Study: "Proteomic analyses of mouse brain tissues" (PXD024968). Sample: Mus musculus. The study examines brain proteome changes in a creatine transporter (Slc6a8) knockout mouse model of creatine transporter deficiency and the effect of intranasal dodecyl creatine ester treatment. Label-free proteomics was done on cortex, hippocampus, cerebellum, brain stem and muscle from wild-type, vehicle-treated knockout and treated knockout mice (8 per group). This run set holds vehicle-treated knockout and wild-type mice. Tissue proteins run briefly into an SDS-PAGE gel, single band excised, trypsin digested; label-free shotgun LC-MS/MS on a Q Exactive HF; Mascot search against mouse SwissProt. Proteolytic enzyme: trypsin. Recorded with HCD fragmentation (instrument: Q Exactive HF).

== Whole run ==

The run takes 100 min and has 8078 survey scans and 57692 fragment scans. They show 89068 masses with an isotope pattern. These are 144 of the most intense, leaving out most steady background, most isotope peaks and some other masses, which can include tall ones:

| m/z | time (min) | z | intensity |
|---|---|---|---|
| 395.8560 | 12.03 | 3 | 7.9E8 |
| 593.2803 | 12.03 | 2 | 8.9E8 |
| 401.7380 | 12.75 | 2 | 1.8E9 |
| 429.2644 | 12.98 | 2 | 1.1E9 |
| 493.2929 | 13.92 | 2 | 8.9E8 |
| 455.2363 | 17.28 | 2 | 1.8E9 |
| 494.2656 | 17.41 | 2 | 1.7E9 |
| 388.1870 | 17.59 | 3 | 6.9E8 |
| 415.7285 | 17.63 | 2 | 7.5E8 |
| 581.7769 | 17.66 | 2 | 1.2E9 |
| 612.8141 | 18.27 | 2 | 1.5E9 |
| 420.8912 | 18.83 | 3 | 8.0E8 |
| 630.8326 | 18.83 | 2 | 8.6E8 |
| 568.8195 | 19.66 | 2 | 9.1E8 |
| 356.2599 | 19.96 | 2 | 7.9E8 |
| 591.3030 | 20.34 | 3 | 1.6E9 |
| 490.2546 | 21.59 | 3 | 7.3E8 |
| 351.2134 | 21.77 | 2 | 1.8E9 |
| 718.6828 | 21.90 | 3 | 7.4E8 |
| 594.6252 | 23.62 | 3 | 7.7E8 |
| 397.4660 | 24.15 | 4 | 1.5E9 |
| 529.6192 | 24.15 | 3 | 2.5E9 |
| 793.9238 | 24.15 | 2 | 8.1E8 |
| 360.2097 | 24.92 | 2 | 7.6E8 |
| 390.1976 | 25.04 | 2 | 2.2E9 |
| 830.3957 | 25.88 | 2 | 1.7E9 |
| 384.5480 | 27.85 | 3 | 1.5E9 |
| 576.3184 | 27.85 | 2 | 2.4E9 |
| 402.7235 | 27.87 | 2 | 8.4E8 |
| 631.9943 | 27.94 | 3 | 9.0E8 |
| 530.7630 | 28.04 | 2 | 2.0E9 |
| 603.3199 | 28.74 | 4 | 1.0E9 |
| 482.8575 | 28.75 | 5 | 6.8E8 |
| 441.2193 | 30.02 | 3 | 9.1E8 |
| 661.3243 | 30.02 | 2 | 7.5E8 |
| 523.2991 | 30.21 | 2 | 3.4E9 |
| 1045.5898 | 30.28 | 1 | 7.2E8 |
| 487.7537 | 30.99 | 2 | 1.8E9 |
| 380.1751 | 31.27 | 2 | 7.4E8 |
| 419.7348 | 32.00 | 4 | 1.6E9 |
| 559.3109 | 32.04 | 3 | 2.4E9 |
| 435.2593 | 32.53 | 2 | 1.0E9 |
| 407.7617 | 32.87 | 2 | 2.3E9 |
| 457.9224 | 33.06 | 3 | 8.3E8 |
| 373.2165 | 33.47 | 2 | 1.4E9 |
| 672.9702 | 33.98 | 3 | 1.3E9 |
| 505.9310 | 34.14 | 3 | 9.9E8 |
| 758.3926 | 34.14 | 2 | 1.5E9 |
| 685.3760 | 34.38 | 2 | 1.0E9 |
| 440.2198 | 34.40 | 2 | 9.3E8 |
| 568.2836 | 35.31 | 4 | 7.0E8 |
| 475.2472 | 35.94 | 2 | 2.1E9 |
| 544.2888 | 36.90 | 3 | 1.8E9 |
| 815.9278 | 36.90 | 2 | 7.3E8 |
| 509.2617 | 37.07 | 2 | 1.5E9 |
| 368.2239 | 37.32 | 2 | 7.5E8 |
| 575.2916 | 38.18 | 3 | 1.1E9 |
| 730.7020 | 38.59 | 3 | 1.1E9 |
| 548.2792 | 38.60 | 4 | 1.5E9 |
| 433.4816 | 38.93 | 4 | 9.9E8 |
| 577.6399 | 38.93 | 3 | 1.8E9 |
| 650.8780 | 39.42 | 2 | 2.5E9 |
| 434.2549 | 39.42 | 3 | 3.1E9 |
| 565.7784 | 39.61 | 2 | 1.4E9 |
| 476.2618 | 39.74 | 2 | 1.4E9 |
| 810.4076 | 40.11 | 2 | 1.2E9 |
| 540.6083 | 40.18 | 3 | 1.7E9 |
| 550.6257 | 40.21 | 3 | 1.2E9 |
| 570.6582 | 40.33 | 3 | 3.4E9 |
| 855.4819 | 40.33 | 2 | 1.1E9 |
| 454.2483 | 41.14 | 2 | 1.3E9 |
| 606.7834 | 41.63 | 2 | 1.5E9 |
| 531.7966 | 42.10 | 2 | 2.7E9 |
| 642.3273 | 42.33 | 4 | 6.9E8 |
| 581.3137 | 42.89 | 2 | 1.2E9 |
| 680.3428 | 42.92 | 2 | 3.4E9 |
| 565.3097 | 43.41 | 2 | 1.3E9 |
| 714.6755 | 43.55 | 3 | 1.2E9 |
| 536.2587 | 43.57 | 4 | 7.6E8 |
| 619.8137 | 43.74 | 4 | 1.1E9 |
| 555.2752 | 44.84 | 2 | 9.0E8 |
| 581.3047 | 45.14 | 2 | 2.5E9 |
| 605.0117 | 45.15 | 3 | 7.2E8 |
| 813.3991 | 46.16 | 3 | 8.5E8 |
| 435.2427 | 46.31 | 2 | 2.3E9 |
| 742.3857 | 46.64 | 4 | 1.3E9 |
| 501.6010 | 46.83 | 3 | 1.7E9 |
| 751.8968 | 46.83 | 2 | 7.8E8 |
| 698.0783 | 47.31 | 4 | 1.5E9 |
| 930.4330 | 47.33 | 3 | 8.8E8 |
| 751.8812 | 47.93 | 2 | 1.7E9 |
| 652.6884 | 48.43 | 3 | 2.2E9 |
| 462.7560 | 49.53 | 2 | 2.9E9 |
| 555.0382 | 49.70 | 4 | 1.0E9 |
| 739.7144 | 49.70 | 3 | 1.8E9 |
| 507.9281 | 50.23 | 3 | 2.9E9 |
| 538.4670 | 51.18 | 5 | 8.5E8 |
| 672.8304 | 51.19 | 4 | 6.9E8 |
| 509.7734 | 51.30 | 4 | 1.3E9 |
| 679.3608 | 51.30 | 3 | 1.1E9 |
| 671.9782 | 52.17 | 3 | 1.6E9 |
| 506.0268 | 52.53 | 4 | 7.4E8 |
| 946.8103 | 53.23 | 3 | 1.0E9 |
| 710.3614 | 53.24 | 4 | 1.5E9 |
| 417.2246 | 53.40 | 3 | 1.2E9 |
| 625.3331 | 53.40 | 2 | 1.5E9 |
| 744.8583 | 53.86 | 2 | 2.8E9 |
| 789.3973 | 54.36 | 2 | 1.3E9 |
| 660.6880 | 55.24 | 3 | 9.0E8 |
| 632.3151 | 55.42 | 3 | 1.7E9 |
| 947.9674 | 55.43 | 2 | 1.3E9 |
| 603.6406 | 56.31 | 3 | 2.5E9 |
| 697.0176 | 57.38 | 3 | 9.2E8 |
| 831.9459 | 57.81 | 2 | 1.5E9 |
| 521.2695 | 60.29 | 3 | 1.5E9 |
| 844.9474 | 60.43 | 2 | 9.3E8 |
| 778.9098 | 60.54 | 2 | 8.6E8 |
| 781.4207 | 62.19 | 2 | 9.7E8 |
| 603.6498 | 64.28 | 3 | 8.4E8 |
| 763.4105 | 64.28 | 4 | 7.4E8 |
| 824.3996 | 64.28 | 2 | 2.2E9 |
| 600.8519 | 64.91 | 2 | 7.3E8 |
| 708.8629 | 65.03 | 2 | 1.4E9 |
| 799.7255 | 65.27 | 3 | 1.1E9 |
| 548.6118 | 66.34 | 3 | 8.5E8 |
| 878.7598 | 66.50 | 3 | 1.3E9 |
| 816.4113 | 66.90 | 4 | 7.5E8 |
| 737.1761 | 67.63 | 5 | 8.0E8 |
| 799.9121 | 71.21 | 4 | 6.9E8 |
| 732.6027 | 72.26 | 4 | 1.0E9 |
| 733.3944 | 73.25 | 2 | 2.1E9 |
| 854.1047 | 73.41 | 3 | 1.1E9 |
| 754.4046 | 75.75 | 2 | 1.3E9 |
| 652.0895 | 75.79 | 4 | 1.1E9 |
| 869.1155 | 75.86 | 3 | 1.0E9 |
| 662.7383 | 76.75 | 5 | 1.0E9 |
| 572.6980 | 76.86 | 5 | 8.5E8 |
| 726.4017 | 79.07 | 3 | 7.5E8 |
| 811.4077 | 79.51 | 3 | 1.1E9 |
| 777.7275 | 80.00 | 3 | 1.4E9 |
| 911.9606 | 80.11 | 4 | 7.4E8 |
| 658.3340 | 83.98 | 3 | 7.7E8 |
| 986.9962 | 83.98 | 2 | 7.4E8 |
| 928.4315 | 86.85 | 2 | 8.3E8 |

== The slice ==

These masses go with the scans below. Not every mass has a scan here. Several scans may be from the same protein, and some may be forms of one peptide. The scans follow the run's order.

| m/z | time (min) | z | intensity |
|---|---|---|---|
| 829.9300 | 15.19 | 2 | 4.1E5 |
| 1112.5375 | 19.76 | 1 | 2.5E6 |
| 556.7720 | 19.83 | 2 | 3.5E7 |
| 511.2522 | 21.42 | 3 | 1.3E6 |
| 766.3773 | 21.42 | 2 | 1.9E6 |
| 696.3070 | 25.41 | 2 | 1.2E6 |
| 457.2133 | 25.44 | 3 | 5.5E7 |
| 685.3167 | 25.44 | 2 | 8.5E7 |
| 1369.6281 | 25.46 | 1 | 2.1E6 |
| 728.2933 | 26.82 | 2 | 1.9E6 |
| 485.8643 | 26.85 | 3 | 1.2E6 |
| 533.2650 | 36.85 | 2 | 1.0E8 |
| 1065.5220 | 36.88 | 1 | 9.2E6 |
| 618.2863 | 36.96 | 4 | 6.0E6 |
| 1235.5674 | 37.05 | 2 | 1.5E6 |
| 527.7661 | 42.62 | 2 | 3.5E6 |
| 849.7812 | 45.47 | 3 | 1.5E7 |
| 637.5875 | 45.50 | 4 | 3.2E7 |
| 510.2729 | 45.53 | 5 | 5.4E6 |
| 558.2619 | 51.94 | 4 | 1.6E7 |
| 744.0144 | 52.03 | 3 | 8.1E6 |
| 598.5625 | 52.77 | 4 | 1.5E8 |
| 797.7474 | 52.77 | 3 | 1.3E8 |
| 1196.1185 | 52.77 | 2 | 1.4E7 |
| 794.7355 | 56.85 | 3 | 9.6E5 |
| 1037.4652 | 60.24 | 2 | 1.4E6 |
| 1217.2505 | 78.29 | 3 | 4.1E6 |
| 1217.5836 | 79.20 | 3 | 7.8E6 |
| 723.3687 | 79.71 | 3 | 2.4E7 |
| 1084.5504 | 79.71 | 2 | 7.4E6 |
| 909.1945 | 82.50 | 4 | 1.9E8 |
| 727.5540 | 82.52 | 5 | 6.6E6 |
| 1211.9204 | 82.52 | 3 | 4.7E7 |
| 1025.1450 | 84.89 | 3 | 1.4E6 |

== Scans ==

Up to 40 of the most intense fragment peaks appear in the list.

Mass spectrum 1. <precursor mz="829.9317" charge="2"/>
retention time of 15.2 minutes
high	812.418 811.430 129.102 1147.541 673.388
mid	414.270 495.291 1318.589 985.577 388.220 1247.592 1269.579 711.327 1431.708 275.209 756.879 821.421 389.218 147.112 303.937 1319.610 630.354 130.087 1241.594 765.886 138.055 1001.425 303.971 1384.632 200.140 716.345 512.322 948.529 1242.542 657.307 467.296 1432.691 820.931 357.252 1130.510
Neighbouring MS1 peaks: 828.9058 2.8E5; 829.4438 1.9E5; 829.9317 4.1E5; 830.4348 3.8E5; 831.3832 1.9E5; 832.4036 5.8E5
Assigned peaks:
  147.11 y1
  275.21 y2
  1147.54 y10
  1318.59 y12
  1431.71 y13
  716.35 y13(2+)
  765.89 y14(2+)
  512.32 b5
  657.31 b12(2+)
  1384.63 b13
  756.88 b14(2+)
  129.10 y1-H2O
  130.09 y1-NH3
  1130.51 y10-NH3
  495.29 b5-NH3
  820.93 parent-H2O(2+)
  821.42 parent-NH3(2+)
Interpretation: KVLGNPSNEEMNAKK (0.99)
Protein: Myosin light chain 1/3, skeletal muscle isoform (Myl1, P05977)

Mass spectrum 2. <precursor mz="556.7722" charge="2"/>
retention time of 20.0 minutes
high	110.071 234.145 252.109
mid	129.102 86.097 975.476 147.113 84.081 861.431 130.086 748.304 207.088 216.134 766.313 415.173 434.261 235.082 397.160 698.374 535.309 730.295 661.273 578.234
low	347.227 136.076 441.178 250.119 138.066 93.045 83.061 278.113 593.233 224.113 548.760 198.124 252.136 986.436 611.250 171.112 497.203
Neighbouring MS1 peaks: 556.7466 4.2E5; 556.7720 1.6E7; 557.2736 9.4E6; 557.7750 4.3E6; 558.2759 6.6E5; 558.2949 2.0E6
Assigned peaks:
  147.11 y1
  234.15 y2
  347.23 y3
  434.26 y4
  535.31 y5
  698.37 y6
  861.43 y7
  975.48 y8
  252.11 b2
  415.17 b3
  578.23 b4
  766.31 b6
  129.10 y1-H2O
  130.09 y1-NH3
  216.13 y2-H2O
  235.08 b2-NH3
  397.16 b3-H2O
  661.27 b5-H2O
  748.30 b6-H2O
  224.11 a2
  250.12 internal NY-CO
  278.11 internal NY
  441.18 internal NYY
  84.08 imm K-NH3
  86.10 imm L/I
  110.07 imm H
  136.08 imm Y
Interpretation: HNYYTSISK (0.99)
Protein: Phosphoglycerate mutase 2 (Pgam2, O70250)

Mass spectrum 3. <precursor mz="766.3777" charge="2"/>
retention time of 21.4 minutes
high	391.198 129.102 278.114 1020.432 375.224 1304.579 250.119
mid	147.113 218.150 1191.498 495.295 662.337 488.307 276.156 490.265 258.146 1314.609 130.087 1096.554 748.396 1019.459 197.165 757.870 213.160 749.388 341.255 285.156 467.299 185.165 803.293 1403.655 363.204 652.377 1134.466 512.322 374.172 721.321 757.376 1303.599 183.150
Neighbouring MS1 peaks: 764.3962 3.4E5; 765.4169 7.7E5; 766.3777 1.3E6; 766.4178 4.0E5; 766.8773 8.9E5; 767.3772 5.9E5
Compared with scan 1, this peptide measures about 127.11 Da lighter. The peaks in common include scan 1's b5 and y1. Moved by the same mass: scan 1's y10 to 1020.43 (y9 here), y12 to 1191.50 (y11 here), y13 to 1304.58 (y12 here).
Assigned peaks:
  147.11 y1
  218.15 y2
  721.32 y6
  1020.43 y9
  1134.47 y10
  1191.50 y11
  1304.58 y12
  1403.66 y13
  341.26 b3
  512.32 b5
  1314.61 b12
  129.10 y1-H2O
  130.09 y1-NH3
  495.30 b5-NH3
  757.38 parent-H2O(2+)
  757.87 parent-NH3(2+)
  285.16 internal LGN
Interpretation: KVLGNPSN(+0.98)EEMNAK (0.85); alternatively KVLGNPSNEEMN(+0.98)AK (0.10)
Same sequence; the site is what is uncertain.
Protein: Myosin light chain 1/3, skeletal muscle isoform (Myl1, P05977)

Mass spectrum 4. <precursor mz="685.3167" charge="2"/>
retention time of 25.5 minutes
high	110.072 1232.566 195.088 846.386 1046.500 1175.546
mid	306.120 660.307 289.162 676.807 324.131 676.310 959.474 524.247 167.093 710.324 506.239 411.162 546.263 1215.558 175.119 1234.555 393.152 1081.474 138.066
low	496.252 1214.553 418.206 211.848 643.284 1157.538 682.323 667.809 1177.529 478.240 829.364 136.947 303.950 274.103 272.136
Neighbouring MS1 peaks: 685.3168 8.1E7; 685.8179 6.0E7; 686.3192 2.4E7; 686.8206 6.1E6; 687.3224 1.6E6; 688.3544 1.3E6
Assigned peaks:
  175.12 y1
  289.16 y2
  418.21 y3
  546.26 y4
  660.31 y5
  846.39 y6
  959.47 y7
  1046.50 y8
  1175.55 y9
  1232.57 y10
  195.09 b2
  324.13 b3
  411.16 b4
  524.25 b5
  710.32 b6
  1081.47 b9
  272.14 y2-NH3
  643.28 y5-NH3
  829.36 y6-NH3
  1157.54 y9-H2O
  1214.55 y10-H2O
  306.12 b3-H2O
  393.15 b4-H2O
  506.24 b5-H2O
  167.09 a2
  496.25 a5
  676.31 parent-H2O(2+)
  676.81 parent-NH3(2+)
  274.10 internal GES
  110.07 imm H
Interpretation: HGESLWNQENR (0.99)
Protein: Phosphoglycerate mutase 2 (Pgam2, O70250)

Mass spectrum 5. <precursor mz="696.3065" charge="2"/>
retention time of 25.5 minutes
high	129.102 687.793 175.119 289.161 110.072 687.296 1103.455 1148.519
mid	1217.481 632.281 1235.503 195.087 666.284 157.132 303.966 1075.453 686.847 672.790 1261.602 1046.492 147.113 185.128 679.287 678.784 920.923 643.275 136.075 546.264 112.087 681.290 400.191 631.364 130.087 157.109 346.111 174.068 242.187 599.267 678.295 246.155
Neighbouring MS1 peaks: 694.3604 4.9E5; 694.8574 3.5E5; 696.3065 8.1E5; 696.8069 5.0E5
Compared with scan 4, the neutral mass is about 21.98 Da heavier. Recurring here: scan 4's b2, y1, y2, y4 and y8. Shifted by that mass: scan 4's b3 to 346.11, b9 to 1103.46.
Assigned peaks:
  175.12 y1
  289.16 y2
  546.26 y4
  1046.49 y8
  599.27 y9(2+)
  195.09 b2
  346.11 b3
  1103.46 b9
  1217.48 b10
  157.11 y1-H2O
  400.19 y3-H2O
  643.28 y5-NH3
  1075.45 a9
  687.30 parent-H2O(2+)
  687.79 parent-NH3(2+)
  110.07 imm H
  112.09 imm R-NH3
Interpretation: HGESLWNQENR with a sodium ion in place of a proton (+21.982 Da) (unlocalised) (0.90)
Protein: Phosphoglycerate mutase 2 (Pgam2, O70250)

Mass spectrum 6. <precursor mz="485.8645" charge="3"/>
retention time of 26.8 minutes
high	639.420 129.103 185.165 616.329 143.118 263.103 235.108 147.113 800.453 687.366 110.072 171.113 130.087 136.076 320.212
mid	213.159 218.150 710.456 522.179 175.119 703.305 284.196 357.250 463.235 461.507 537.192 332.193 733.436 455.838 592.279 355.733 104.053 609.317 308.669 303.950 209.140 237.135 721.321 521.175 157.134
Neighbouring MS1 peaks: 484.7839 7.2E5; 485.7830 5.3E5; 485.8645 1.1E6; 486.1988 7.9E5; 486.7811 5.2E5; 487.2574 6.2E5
Assigned peaks:
  147.11 y1
  218.15 y2
  332.19 y3
  463.24 y4
  592.28 y5
  213.16 b2
  129.10 y1-H2O
  130.09 y1-NH3
  185.17 a2
  104.05 imm M
Interpretation: VLGNPSNEEMNAK plus an iron(III) ion in place of three protons (+52.911 Da), site not determined (0.90)
Protein: Myosin light chain 1/3, skeletal muscle isoform (Myl1, P05977)

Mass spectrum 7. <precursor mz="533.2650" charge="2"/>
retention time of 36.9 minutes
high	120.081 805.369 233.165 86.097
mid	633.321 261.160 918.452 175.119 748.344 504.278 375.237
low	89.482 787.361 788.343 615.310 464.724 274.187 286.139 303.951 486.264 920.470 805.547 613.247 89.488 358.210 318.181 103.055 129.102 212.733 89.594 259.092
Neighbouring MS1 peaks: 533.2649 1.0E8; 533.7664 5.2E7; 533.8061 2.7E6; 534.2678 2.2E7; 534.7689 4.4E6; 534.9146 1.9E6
Assigned peaks:
  175.12 y1
  274.19 y2
  375.24 y3
  504.28 y4
  633.32 y5
  748.34 y6
  805.37 y7
  918.45 y8
  261.16 b2
  318.18 b3
  358.21 y3-NH3
  486.26 y4-H2O
  615.31 y5-H2O
  787.36 y7-H2O
  788.34 y7-NH3
  233.17 a2
  259.09 internal EE
  286.14 internal LGD
  86.10 imm L/I
  120.08 imm F
Interpretation: FLGDEETVR (0.99)
Protein: Phosphoglycerate mutase 2 (Pgam2, O70250) (or a close relative)

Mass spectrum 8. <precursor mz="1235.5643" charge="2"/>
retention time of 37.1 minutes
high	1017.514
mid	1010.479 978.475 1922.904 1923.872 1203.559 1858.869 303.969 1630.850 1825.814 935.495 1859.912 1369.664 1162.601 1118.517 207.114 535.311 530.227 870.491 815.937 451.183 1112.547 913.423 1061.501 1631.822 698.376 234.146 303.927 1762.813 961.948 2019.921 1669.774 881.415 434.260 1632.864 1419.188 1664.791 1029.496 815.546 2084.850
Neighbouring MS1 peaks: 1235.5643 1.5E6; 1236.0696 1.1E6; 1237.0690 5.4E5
Relative to scan 2, the neutral mass is about 1357.58 Da heavier. The peaks in common include scan 2's y2, y4, y5 and y6.
Assigned peaks:
  234.15 y2
  434.26 y4
  535.31 y5
  698.38 y6
  1112.55 y9
  1369.66 y11
  1825.81 y15
  913.42 y15(2+)
  1922.90 y16
  961.95 y16(2+)
  2019.92 y17
  1010.48 y17(2+)
  1118.52 y19(2+)
  451.18 b4
  1664.79 y14-CH4SO
  978.48 y17-CH4SO(2+)
  530.23 b5-H2O
  207.11 a2
Interpretation: SFDTPPPPM(+15.99)DEKHNYYTSISK (0.99)
Protein: Phosphoglycerate mutase 2 (Pgam2, O70250)

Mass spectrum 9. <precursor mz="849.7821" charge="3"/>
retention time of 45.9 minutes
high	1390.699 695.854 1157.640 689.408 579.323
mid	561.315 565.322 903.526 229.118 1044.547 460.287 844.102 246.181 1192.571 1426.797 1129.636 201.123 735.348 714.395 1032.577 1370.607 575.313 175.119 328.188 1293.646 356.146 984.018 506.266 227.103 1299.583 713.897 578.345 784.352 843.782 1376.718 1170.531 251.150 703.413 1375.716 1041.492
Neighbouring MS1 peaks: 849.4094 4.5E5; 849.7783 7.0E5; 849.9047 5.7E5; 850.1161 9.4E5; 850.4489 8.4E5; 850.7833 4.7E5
Assigned peaks:
  175.12 y1
  460.29 y4
  575.31 y5
  703.41 y6
  903.53 y8
  1032.58 y9
  1293.65 y11
  1390.70 y12
  695.85 y12(2+)
  561.32 b5
  689.41 b6
  1044.55 b9
  1157.64 b10
  579.32 b10(2+)
  1129.64 a10
  843.78 parent-H2O(3+)
  844.10 parent-NH3(3+)
  201.12 internal SL
  227.10 internal PE
  356.15 internal PEE
Interpretation: RYAGLKPEELPTC(+57.02)ESLKDTIAR (0.99)
Protein: Phosphoglycerate mutase 2 (Pgam2, O70250)

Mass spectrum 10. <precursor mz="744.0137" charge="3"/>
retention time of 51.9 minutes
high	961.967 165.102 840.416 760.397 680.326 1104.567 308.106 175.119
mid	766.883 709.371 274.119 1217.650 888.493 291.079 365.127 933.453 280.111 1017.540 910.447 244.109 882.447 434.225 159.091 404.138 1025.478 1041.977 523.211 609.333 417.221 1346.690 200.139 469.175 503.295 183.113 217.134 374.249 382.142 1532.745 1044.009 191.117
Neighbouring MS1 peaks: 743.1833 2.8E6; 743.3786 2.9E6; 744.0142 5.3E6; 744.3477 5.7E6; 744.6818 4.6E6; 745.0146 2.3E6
Assigned peaks:
  175.12 y1
  374.25 y3
  503.30 y4
  760.40 y7
  888.49 y8
  1017.54 y9
  1104.57 y10
  1217.65 y11
  609.33 y11(2+)
  1346.69 y12
  709.37 y13(2+)
  1532.75 y14
  766.88 y14(2+)
  840.42 y15(2+)
  933.45 y16(2+)
  961.97 y17(2+)
  1041.98 y18(2+)
  308.11 b2
  365.13 b3
  280.11 a2
  200.14 internal AK
  244.11 internal GW
  404.14 internal C(+57.02)GW
  159.09 imm W
Interpretation: FC(+57.02)GWFDAELSEKGAEEAKR (0.99)
Protein: Phosphoglycerate mutase 2 (Pgam2, O70250)

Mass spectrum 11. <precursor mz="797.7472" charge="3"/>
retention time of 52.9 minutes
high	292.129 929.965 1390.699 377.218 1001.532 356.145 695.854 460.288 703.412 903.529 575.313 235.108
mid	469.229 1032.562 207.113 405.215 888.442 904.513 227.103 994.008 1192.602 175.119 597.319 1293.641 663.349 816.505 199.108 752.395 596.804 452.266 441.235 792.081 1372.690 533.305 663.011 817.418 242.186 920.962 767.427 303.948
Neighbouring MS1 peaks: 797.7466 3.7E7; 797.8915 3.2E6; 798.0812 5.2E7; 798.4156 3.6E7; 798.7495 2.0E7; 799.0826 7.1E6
Relative to scan 9, the neutral mass is about 156.10 Da lighter. The peaks in common include scan 9's y4, y5, y6, y8, y9, y11, y12 and y12(2+). Moved by the same mass: that scan's b5 to 405.22 (b4 here), b6 to 533.31 (b5 here), b9 to 888.44 (b8 here), b10 to 1001.53 (b9 here).
Assigned peaks:
  175.12 y1
  460.29 y4
  575.31 y5
  703.41 y6
  903.53 y8
  452.27 y8(2+)
  1032.56 y9
  1192.60 y10
  596.80 y10(2+)
  1293.64 y11
  1390.70 y12
  695.85 y12(2+)
  752.40 y13(2+)
  929.97 y16(2+)
  994.01 y17(2+)
  235.11 b2
  292.13 b3
  405.22 b4
  533.31 b5
  888.44 b8
  1001.53 b9
  1372.69 y12-H2O
  920.96 y16-H2O(2+)
  207.11 a2
  377.22 a4
  792.08 parent-NH3(3+)
  199.11 internal PT
  227.10 internal PE
  242.19 internal LK
  356.15 internal PEE
  441.24 internal ELPT
  469.23 internal PEEL
Interpretation: YAGLKPEELPTC(+57.02)ESLKDTIAR (0.99)
Protein: Phosphoglycerate mutase 2 (Pgam2, O70250)

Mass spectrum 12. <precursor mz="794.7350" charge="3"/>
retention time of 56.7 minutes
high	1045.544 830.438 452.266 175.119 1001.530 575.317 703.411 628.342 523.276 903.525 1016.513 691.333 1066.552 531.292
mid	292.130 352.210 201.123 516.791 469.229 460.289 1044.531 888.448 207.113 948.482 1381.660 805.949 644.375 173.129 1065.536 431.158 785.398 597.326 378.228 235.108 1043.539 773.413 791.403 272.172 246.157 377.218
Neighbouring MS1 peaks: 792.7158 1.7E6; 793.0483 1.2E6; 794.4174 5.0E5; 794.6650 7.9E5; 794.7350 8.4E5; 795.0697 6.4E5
Relative to scan 11, the neutral mass is about 9.04 Da lighter. The peaks in common include scan 11's b8, b9, y1, y4, y5, y6, y8 and y8(2+). Shifted by that mass, divided by the ion's charge: that scan's y12 to 1381.66, y12(2+) to 691.33.
Assigned peaks:
  175.12 y1
  246.16 y2
  460.29 y4
  575.32 y5
  703.41 y6
  352.21 y6(2+)
  903.53 y8
  452.27 y8(2+)
  516.79 y9(2+)
  1381.66 y12
  691.33 y12(2+)
  235.11 b2
  292.13 b3
  888.45 b8
  1001.53 b9
  1065.54 y19-H2O(2+)
  207.11 a2
  173.13 internal SL-CO
  201.12 internal SL
  469.23 internal PEEL
Interpretation: YAGLKPEELPTC(+47.98)ESLKDTIAR (0.85); alternatively another sequence or form (0.15)
Protein: Phosphoglycerate mutase 2 (Pgam2, O70250)

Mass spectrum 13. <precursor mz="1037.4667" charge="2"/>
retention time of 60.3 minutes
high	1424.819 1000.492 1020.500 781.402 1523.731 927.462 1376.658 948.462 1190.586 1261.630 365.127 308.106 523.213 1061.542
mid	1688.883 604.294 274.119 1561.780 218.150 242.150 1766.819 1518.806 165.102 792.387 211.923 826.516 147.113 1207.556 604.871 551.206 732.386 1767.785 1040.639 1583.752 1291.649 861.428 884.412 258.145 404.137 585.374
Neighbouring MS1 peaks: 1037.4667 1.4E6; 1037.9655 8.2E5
Against scan 10, this peptide measures about 156.10 Da lighter. The peaks in common include that scan's b2 and b3. Moved by the same mass: scan 10's y3 to 218.15 (y2 here), y7 to 604.29 (y6 here), y8 to 732.39 (y7 here), y9 to 861.43 (y8 here), y10 to 948.46 (y9 here).
Assigned peaks:
  147.11 y1
  218.15 y2
  604.29 y6
  732.39 y7
  861.43 y8
  948.46 y9
  1061.54 y10
  1190.59 y11
  1261.63 y12
  1376.66 y13
  1523.73 y14
  1766.82 y16
  308.11 b2
  365.13 b3
  551.21 b4
  523.21 a4
  404.14 internal C(+57.02)GW
Interpretation: FC(+57.02)GWFDAELSEKGAEEAK (0.99)
Protein: Phosphoglycerate mutase 2 (Pgam2, O70250)

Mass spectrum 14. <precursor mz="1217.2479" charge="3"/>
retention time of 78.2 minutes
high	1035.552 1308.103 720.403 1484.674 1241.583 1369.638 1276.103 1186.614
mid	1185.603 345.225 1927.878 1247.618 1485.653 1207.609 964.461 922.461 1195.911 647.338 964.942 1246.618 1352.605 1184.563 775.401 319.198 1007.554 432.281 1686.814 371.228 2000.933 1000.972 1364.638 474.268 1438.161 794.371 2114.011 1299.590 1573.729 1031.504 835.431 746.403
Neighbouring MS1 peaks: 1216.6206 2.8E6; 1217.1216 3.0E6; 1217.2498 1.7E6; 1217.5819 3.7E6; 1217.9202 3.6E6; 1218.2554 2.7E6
Assigned peaks:
  345.23 y3
  474.27 y4
  720.40 y6
  835.43 y7
  964.46 y8
  1184.56 y10
  1241.58 y11
  1369.64 y12
  1484.67 y13
  1927.88 y17
  1308.10 y23(2+)
  1364.64 y24(2+)
  1438.16 y25(2+)
  371.23 b3
  647.34 b5
  775.40 b6
  922.46 b7
  1035.55 b8
  1352.61 y12-NH3
  1276.10 y23-CH4SO(2+)
  1299.59 y23-NH3(2+)
  1246.62 b10-NH3
  1007.55 a8
  1195.91 parent-CH4SO(3+)
  1247.62 b10-NH3 M+1
Interpretation: KIEFEQFLPMM(+15.99)QAISNNKDQGGYEDFVEGLR (0.65); alternatively KIEFEQFLPM(+15.99)MQAISNNKDQGGYEDFVEGLR (0.35)
Same sequence; the site is what is uncertain.
Protein: Myosin light chain 1/3, skeletal muscle isoform (Myl1, P05977)
Another precursor seems to contribute: IKELTERAEDEEEINAELTAK, 2+, precursor 1216.12. Ions: y3 319.20, y4 432.28, y7 746.40, b10 1185.60

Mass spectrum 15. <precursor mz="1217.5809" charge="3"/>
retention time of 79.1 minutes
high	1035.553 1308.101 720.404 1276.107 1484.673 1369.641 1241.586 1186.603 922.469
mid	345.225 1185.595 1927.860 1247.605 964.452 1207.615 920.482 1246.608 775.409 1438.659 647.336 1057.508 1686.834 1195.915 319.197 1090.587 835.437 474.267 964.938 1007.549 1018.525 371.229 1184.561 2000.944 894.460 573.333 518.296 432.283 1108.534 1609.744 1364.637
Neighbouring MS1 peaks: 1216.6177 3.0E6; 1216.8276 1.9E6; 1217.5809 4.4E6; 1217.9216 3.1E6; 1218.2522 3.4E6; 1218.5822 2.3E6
Assigned peaks:
  345.23 y3
  474.27 y4
  573.33 y5
  720.40 y6
  835.44 y7
  1184.56 y10
  1241.59 y11
  1369.64 y12
  1484.67 y13
  1927.86 y17
  964.45 y17(2+)
  1308.10 y23(2+)
  1364.64 y24(2+)
  371.23 b3
  518.30 b4
  647.34 b5
  775.41 b6
  922.47 b7
  1035.55 b8
  1276.11 y23-CH4SO(2+)
  1018.53 b8-NH3
  1195.92 parent-CH4SO(3+)
Interpretation: KIEFEQFLPM(+15.99)MQAISNNKDQGGYEDFVEGLR as its M+1 isotope (0.90)
Protein: Myosin light chain 1/3, skeletal muscle isoform (Myl1, P05977)

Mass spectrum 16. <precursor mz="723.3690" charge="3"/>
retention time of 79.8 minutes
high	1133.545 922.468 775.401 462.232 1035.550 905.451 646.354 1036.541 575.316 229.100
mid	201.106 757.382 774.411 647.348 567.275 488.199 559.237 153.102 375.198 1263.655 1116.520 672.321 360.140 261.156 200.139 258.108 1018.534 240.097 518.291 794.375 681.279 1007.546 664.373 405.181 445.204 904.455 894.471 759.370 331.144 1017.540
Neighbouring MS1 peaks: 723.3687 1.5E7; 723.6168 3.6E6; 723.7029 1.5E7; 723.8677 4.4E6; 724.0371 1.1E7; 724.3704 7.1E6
Assigned peaks:
  261.16 y2
  375.20 y3
  462.23 y4
  575.32 y5
  646.35 y6
  774.41 y7
  905.45 y8
  1133.55 y10
  567.28 y10(2+)
  775.40 b6
  922.47 b7
  1035.55 b8
  1263.66 b10
  445.20 y4-NH3
  1116.52 y10-NH3
  757.38 b6-H2O
  904.46 b7-H2O
  1017.54 b8-H2O
  1018.53 b8-NH3
  894.47 a7
  201.11 internal PM-CO
  229.10 internal PM
  240.10 internal EQ-H2O
  258.11 internal EQ
  331.14 internal MQA
  360.14 internal PMM
  488.20 internal PMMQ
  559.24 internal PMMQA
  672.32 internal PMMQAI
Interpretation: KIEFEQFLPMMQAISNNK (0.99)
Protein: Myosin light chain 1/3, skeletal muscle isoform (Myl1, P05977)

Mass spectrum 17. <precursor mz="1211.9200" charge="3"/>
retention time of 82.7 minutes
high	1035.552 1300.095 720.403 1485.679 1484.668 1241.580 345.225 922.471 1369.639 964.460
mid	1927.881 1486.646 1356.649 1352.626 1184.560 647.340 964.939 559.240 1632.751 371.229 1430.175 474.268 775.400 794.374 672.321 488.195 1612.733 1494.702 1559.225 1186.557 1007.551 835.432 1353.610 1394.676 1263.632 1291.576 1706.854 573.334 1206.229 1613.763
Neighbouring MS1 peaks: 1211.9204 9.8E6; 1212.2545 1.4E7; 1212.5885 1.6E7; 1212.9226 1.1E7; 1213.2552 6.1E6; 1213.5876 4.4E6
Compared with scan 16, this peptide measures about 1465.65 Da heavier. The peaks in common include scan 16's b6, b7 and b8. Shifted by that mass, divided by the ion's charge: that scan's y4 to 1927.88 (y17 here), y10(2+) to 1300.10 (y23(2+) here).
Assigned peaks:
  345.23 y3
  474.27 y4
  573.33 y5
  720.40 y6
  835.43 y7
  1184.56 y10
  1241.58 y11
  1369.64 y12
  1484.67 y13
  1927.88 y17
  1300.10 y23(2+)
  1356.65 y24(2+)
  1430.18 y25(2+)
  371.23 b3
  647.34 b5
  775.40 b6
  922.47 b7
  1035.55 b8
  1394.68 b11
  1706.85 b14
  1291.58 y23-NH3(2+)
  1007.55 a8
  559.24 internal PMMQA
  672.32 internal PMMQAI
  1485.68 y13 M+1
Interpretation: KIEFEQFLPMMQAISNNKDQGGYEDFVEGLR (0.99)
Protein: Myosin light chain 1/3, skeletal muscle isoform (Myl1, P05977)

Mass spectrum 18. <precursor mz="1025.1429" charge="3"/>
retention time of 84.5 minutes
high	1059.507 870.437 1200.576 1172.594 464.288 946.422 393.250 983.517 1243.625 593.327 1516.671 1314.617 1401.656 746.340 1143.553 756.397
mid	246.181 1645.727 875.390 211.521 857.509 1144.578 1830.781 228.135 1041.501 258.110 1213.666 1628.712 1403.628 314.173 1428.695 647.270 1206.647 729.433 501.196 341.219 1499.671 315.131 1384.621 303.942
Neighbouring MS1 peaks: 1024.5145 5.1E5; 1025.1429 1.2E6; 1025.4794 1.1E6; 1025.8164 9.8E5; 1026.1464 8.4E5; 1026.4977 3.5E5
Assigned peaks:
  246.18 y2
  393.25 y3
  464.29 y4
  593.33 y5
  756.40 y6
  870.44 y7
  983.52 y8
  1143.55 y9
  1200.58 y10
  1314.62 y11
  1401.66 y12
  1516.67 y13
  1645.73 y14
  1830.78 y16
  647.27 b5
  746.34 b6
  875.39 b7
  946.42 b8
  1059.51 b9
  1172.59 b10
  1243.63 b11
  1428.70 b13
  1384.62 y12-NH3
  1499.67 y13-NH3
  1628.71 y14-NH3
  501.20 b4-NH3
  315.13 b5-H2O(2+)
  1041.50 b9-H2O
  228.14 internal IN
  258.11 internal QE
  314.17 internal EAL
Interpretation: MKEEEVEALLAGQEDSNGC(+57.02)INYEAFVK (0.99)
Protein: Myosin light chain 1/3, skeletal muscle isoform (Myl1, P05977)

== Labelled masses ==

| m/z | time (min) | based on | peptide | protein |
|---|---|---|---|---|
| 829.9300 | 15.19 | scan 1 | KVLGNPSNEEMNAKK | Myl1 |
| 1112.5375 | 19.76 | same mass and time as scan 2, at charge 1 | HNYYTSISK | Pgam2 |
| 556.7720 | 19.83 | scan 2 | HNYYTSISK | Pgam2 |
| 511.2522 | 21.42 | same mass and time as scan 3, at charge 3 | KVLGNPSN(+0.98)EEMNAK (site uncertain) | Myl1 |
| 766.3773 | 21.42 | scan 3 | KVLGNPSN(+0.98)EEMNAK (site uncertain) | Myl1 |
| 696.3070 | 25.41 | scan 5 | HGESLWNQENR and a sodium ion in place of a proton (+21.982 Da), position not fixed by the fragments | Pgam2 |
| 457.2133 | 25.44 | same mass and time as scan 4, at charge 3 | HGESLWNQENR | Pgam2 |
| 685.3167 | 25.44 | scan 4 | HGESLWNQENR | Pgam2 |
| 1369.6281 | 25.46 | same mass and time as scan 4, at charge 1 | HGESLWNQENR | Pgam2 |
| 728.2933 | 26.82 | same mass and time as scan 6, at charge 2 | VLGNPSNEEMNAK with an iron(III) ion in place of three protons (+52.911 Da); the site is not settled | Myl1 |
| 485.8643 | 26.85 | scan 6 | VLGNPSNEEMNAK with an iron(III) ion in place of three protons (+52.911 Da) (unlocalised) | Myl1 |
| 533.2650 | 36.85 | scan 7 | FLGDEETVR | Pgam2 (or a close relative) |
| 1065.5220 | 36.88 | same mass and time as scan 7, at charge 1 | FLGDEETVR | Pgam2 (or a close relative) |
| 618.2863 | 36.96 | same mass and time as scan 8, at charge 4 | SFDTPPPPM(+15.99)DEKHNYYTSISK | Pgam2 |
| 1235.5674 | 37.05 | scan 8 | SFDTPPPPM(+15.99)DEKHNYYTSISK | Pgam2 |
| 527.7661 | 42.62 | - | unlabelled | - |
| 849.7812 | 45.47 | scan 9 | RYAGLKPEELPTC(+57.02)ESLKDTIAR | Pgam2 |
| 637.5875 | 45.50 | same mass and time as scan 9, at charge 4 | RYAGLKPEELPTC(+57.02)ESLKDTIAR | Pgam2 |
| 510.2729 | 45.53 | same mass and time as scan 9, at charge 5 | RYAGLKPEELPTC(+57.02)ESLKDTIAR | Pgam2 |
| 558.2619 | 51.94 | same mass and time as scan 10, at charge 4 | FC(+57.02)GWFDAELSEKGAEEAKR | Pgam2 |
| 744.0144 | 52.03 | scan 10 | FC(+57.02)GWFDAELSEKGAEEAKR | Pgam2 |
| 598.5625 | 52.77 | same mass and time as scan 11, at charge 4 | YAGLKPEELPTC(+57.02)ESLKDTIAR | Pgam2 |
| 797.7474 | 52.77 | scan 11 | YAGLKPEELPTC(+57.02)ESLKDTIAR | Pgam2 |
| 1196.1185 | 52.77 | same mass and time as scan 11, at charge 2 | YAGLKPEELPTC(+57.02)ESLKDTIAR | Pgam2 |
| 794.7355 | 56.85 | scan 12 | YAGLKPEELPTC(+47.98)ESLKDTIAR | Pgam2 |
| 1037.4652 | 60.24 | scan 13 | FC(+57.02)GWFDAELSEKGAEEAK | Pgam2 |
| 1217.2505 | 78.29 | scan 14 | KIEFEQFLPMM(+15.99)QAISNNKDQGGYEDFVEGLR (site uncertain) | Myl1 |
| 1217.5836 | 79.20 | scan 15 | KIEFEQFLPM(+15.99)MQAISNNKDQGGYEDFVEGLR as its M+1 isotope | Myl1 |
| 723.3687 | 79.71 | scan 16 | KIEFEQFLPMMQAISNNK | Myl1 |
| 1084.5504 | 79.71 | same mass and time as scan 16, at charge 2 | KIEFEQFLPMMQAISNNK | Myl1 |
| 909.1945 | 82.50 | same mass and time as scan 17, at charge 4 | KIEFEQFLPMMQAISNNKDQGGYEDFVEGLR | Myl1 |
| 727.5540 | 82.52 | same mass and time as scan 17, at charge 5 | KIEFEQFLPMMQAISNNKDQGGYEDFVEGLR | Myl1 |
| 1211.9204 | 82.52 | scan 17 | KIEFEQFLPMMQAISNNKDQGGYEDFVEGLR | Myl1 |
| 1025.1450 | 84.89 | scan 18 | MKEEEVEALLAGQEDSNGC(+57.02)INYEAFVK | Myl1 |

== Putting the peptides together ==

- Scans 1, 3, 6, 14, 15, 16, 17 and 18: 6 peptides of Myosin light chain 1/3, skeletal muscle isoform (Myl1, P05977). These scans cover residues 87-131 and 157-183 of its 188 residues.
- Scans 2, 4, 5, 7, 8, 9, 10, 11, 12 and 13: 8 peptides of Phosphoglycerate mutase 2 (Pgam2, O70250). These scans cover residues 11-40, 118-138, 141-162 and 232-240 of its 253 residues. 1 of the peptides could also come from a close relative.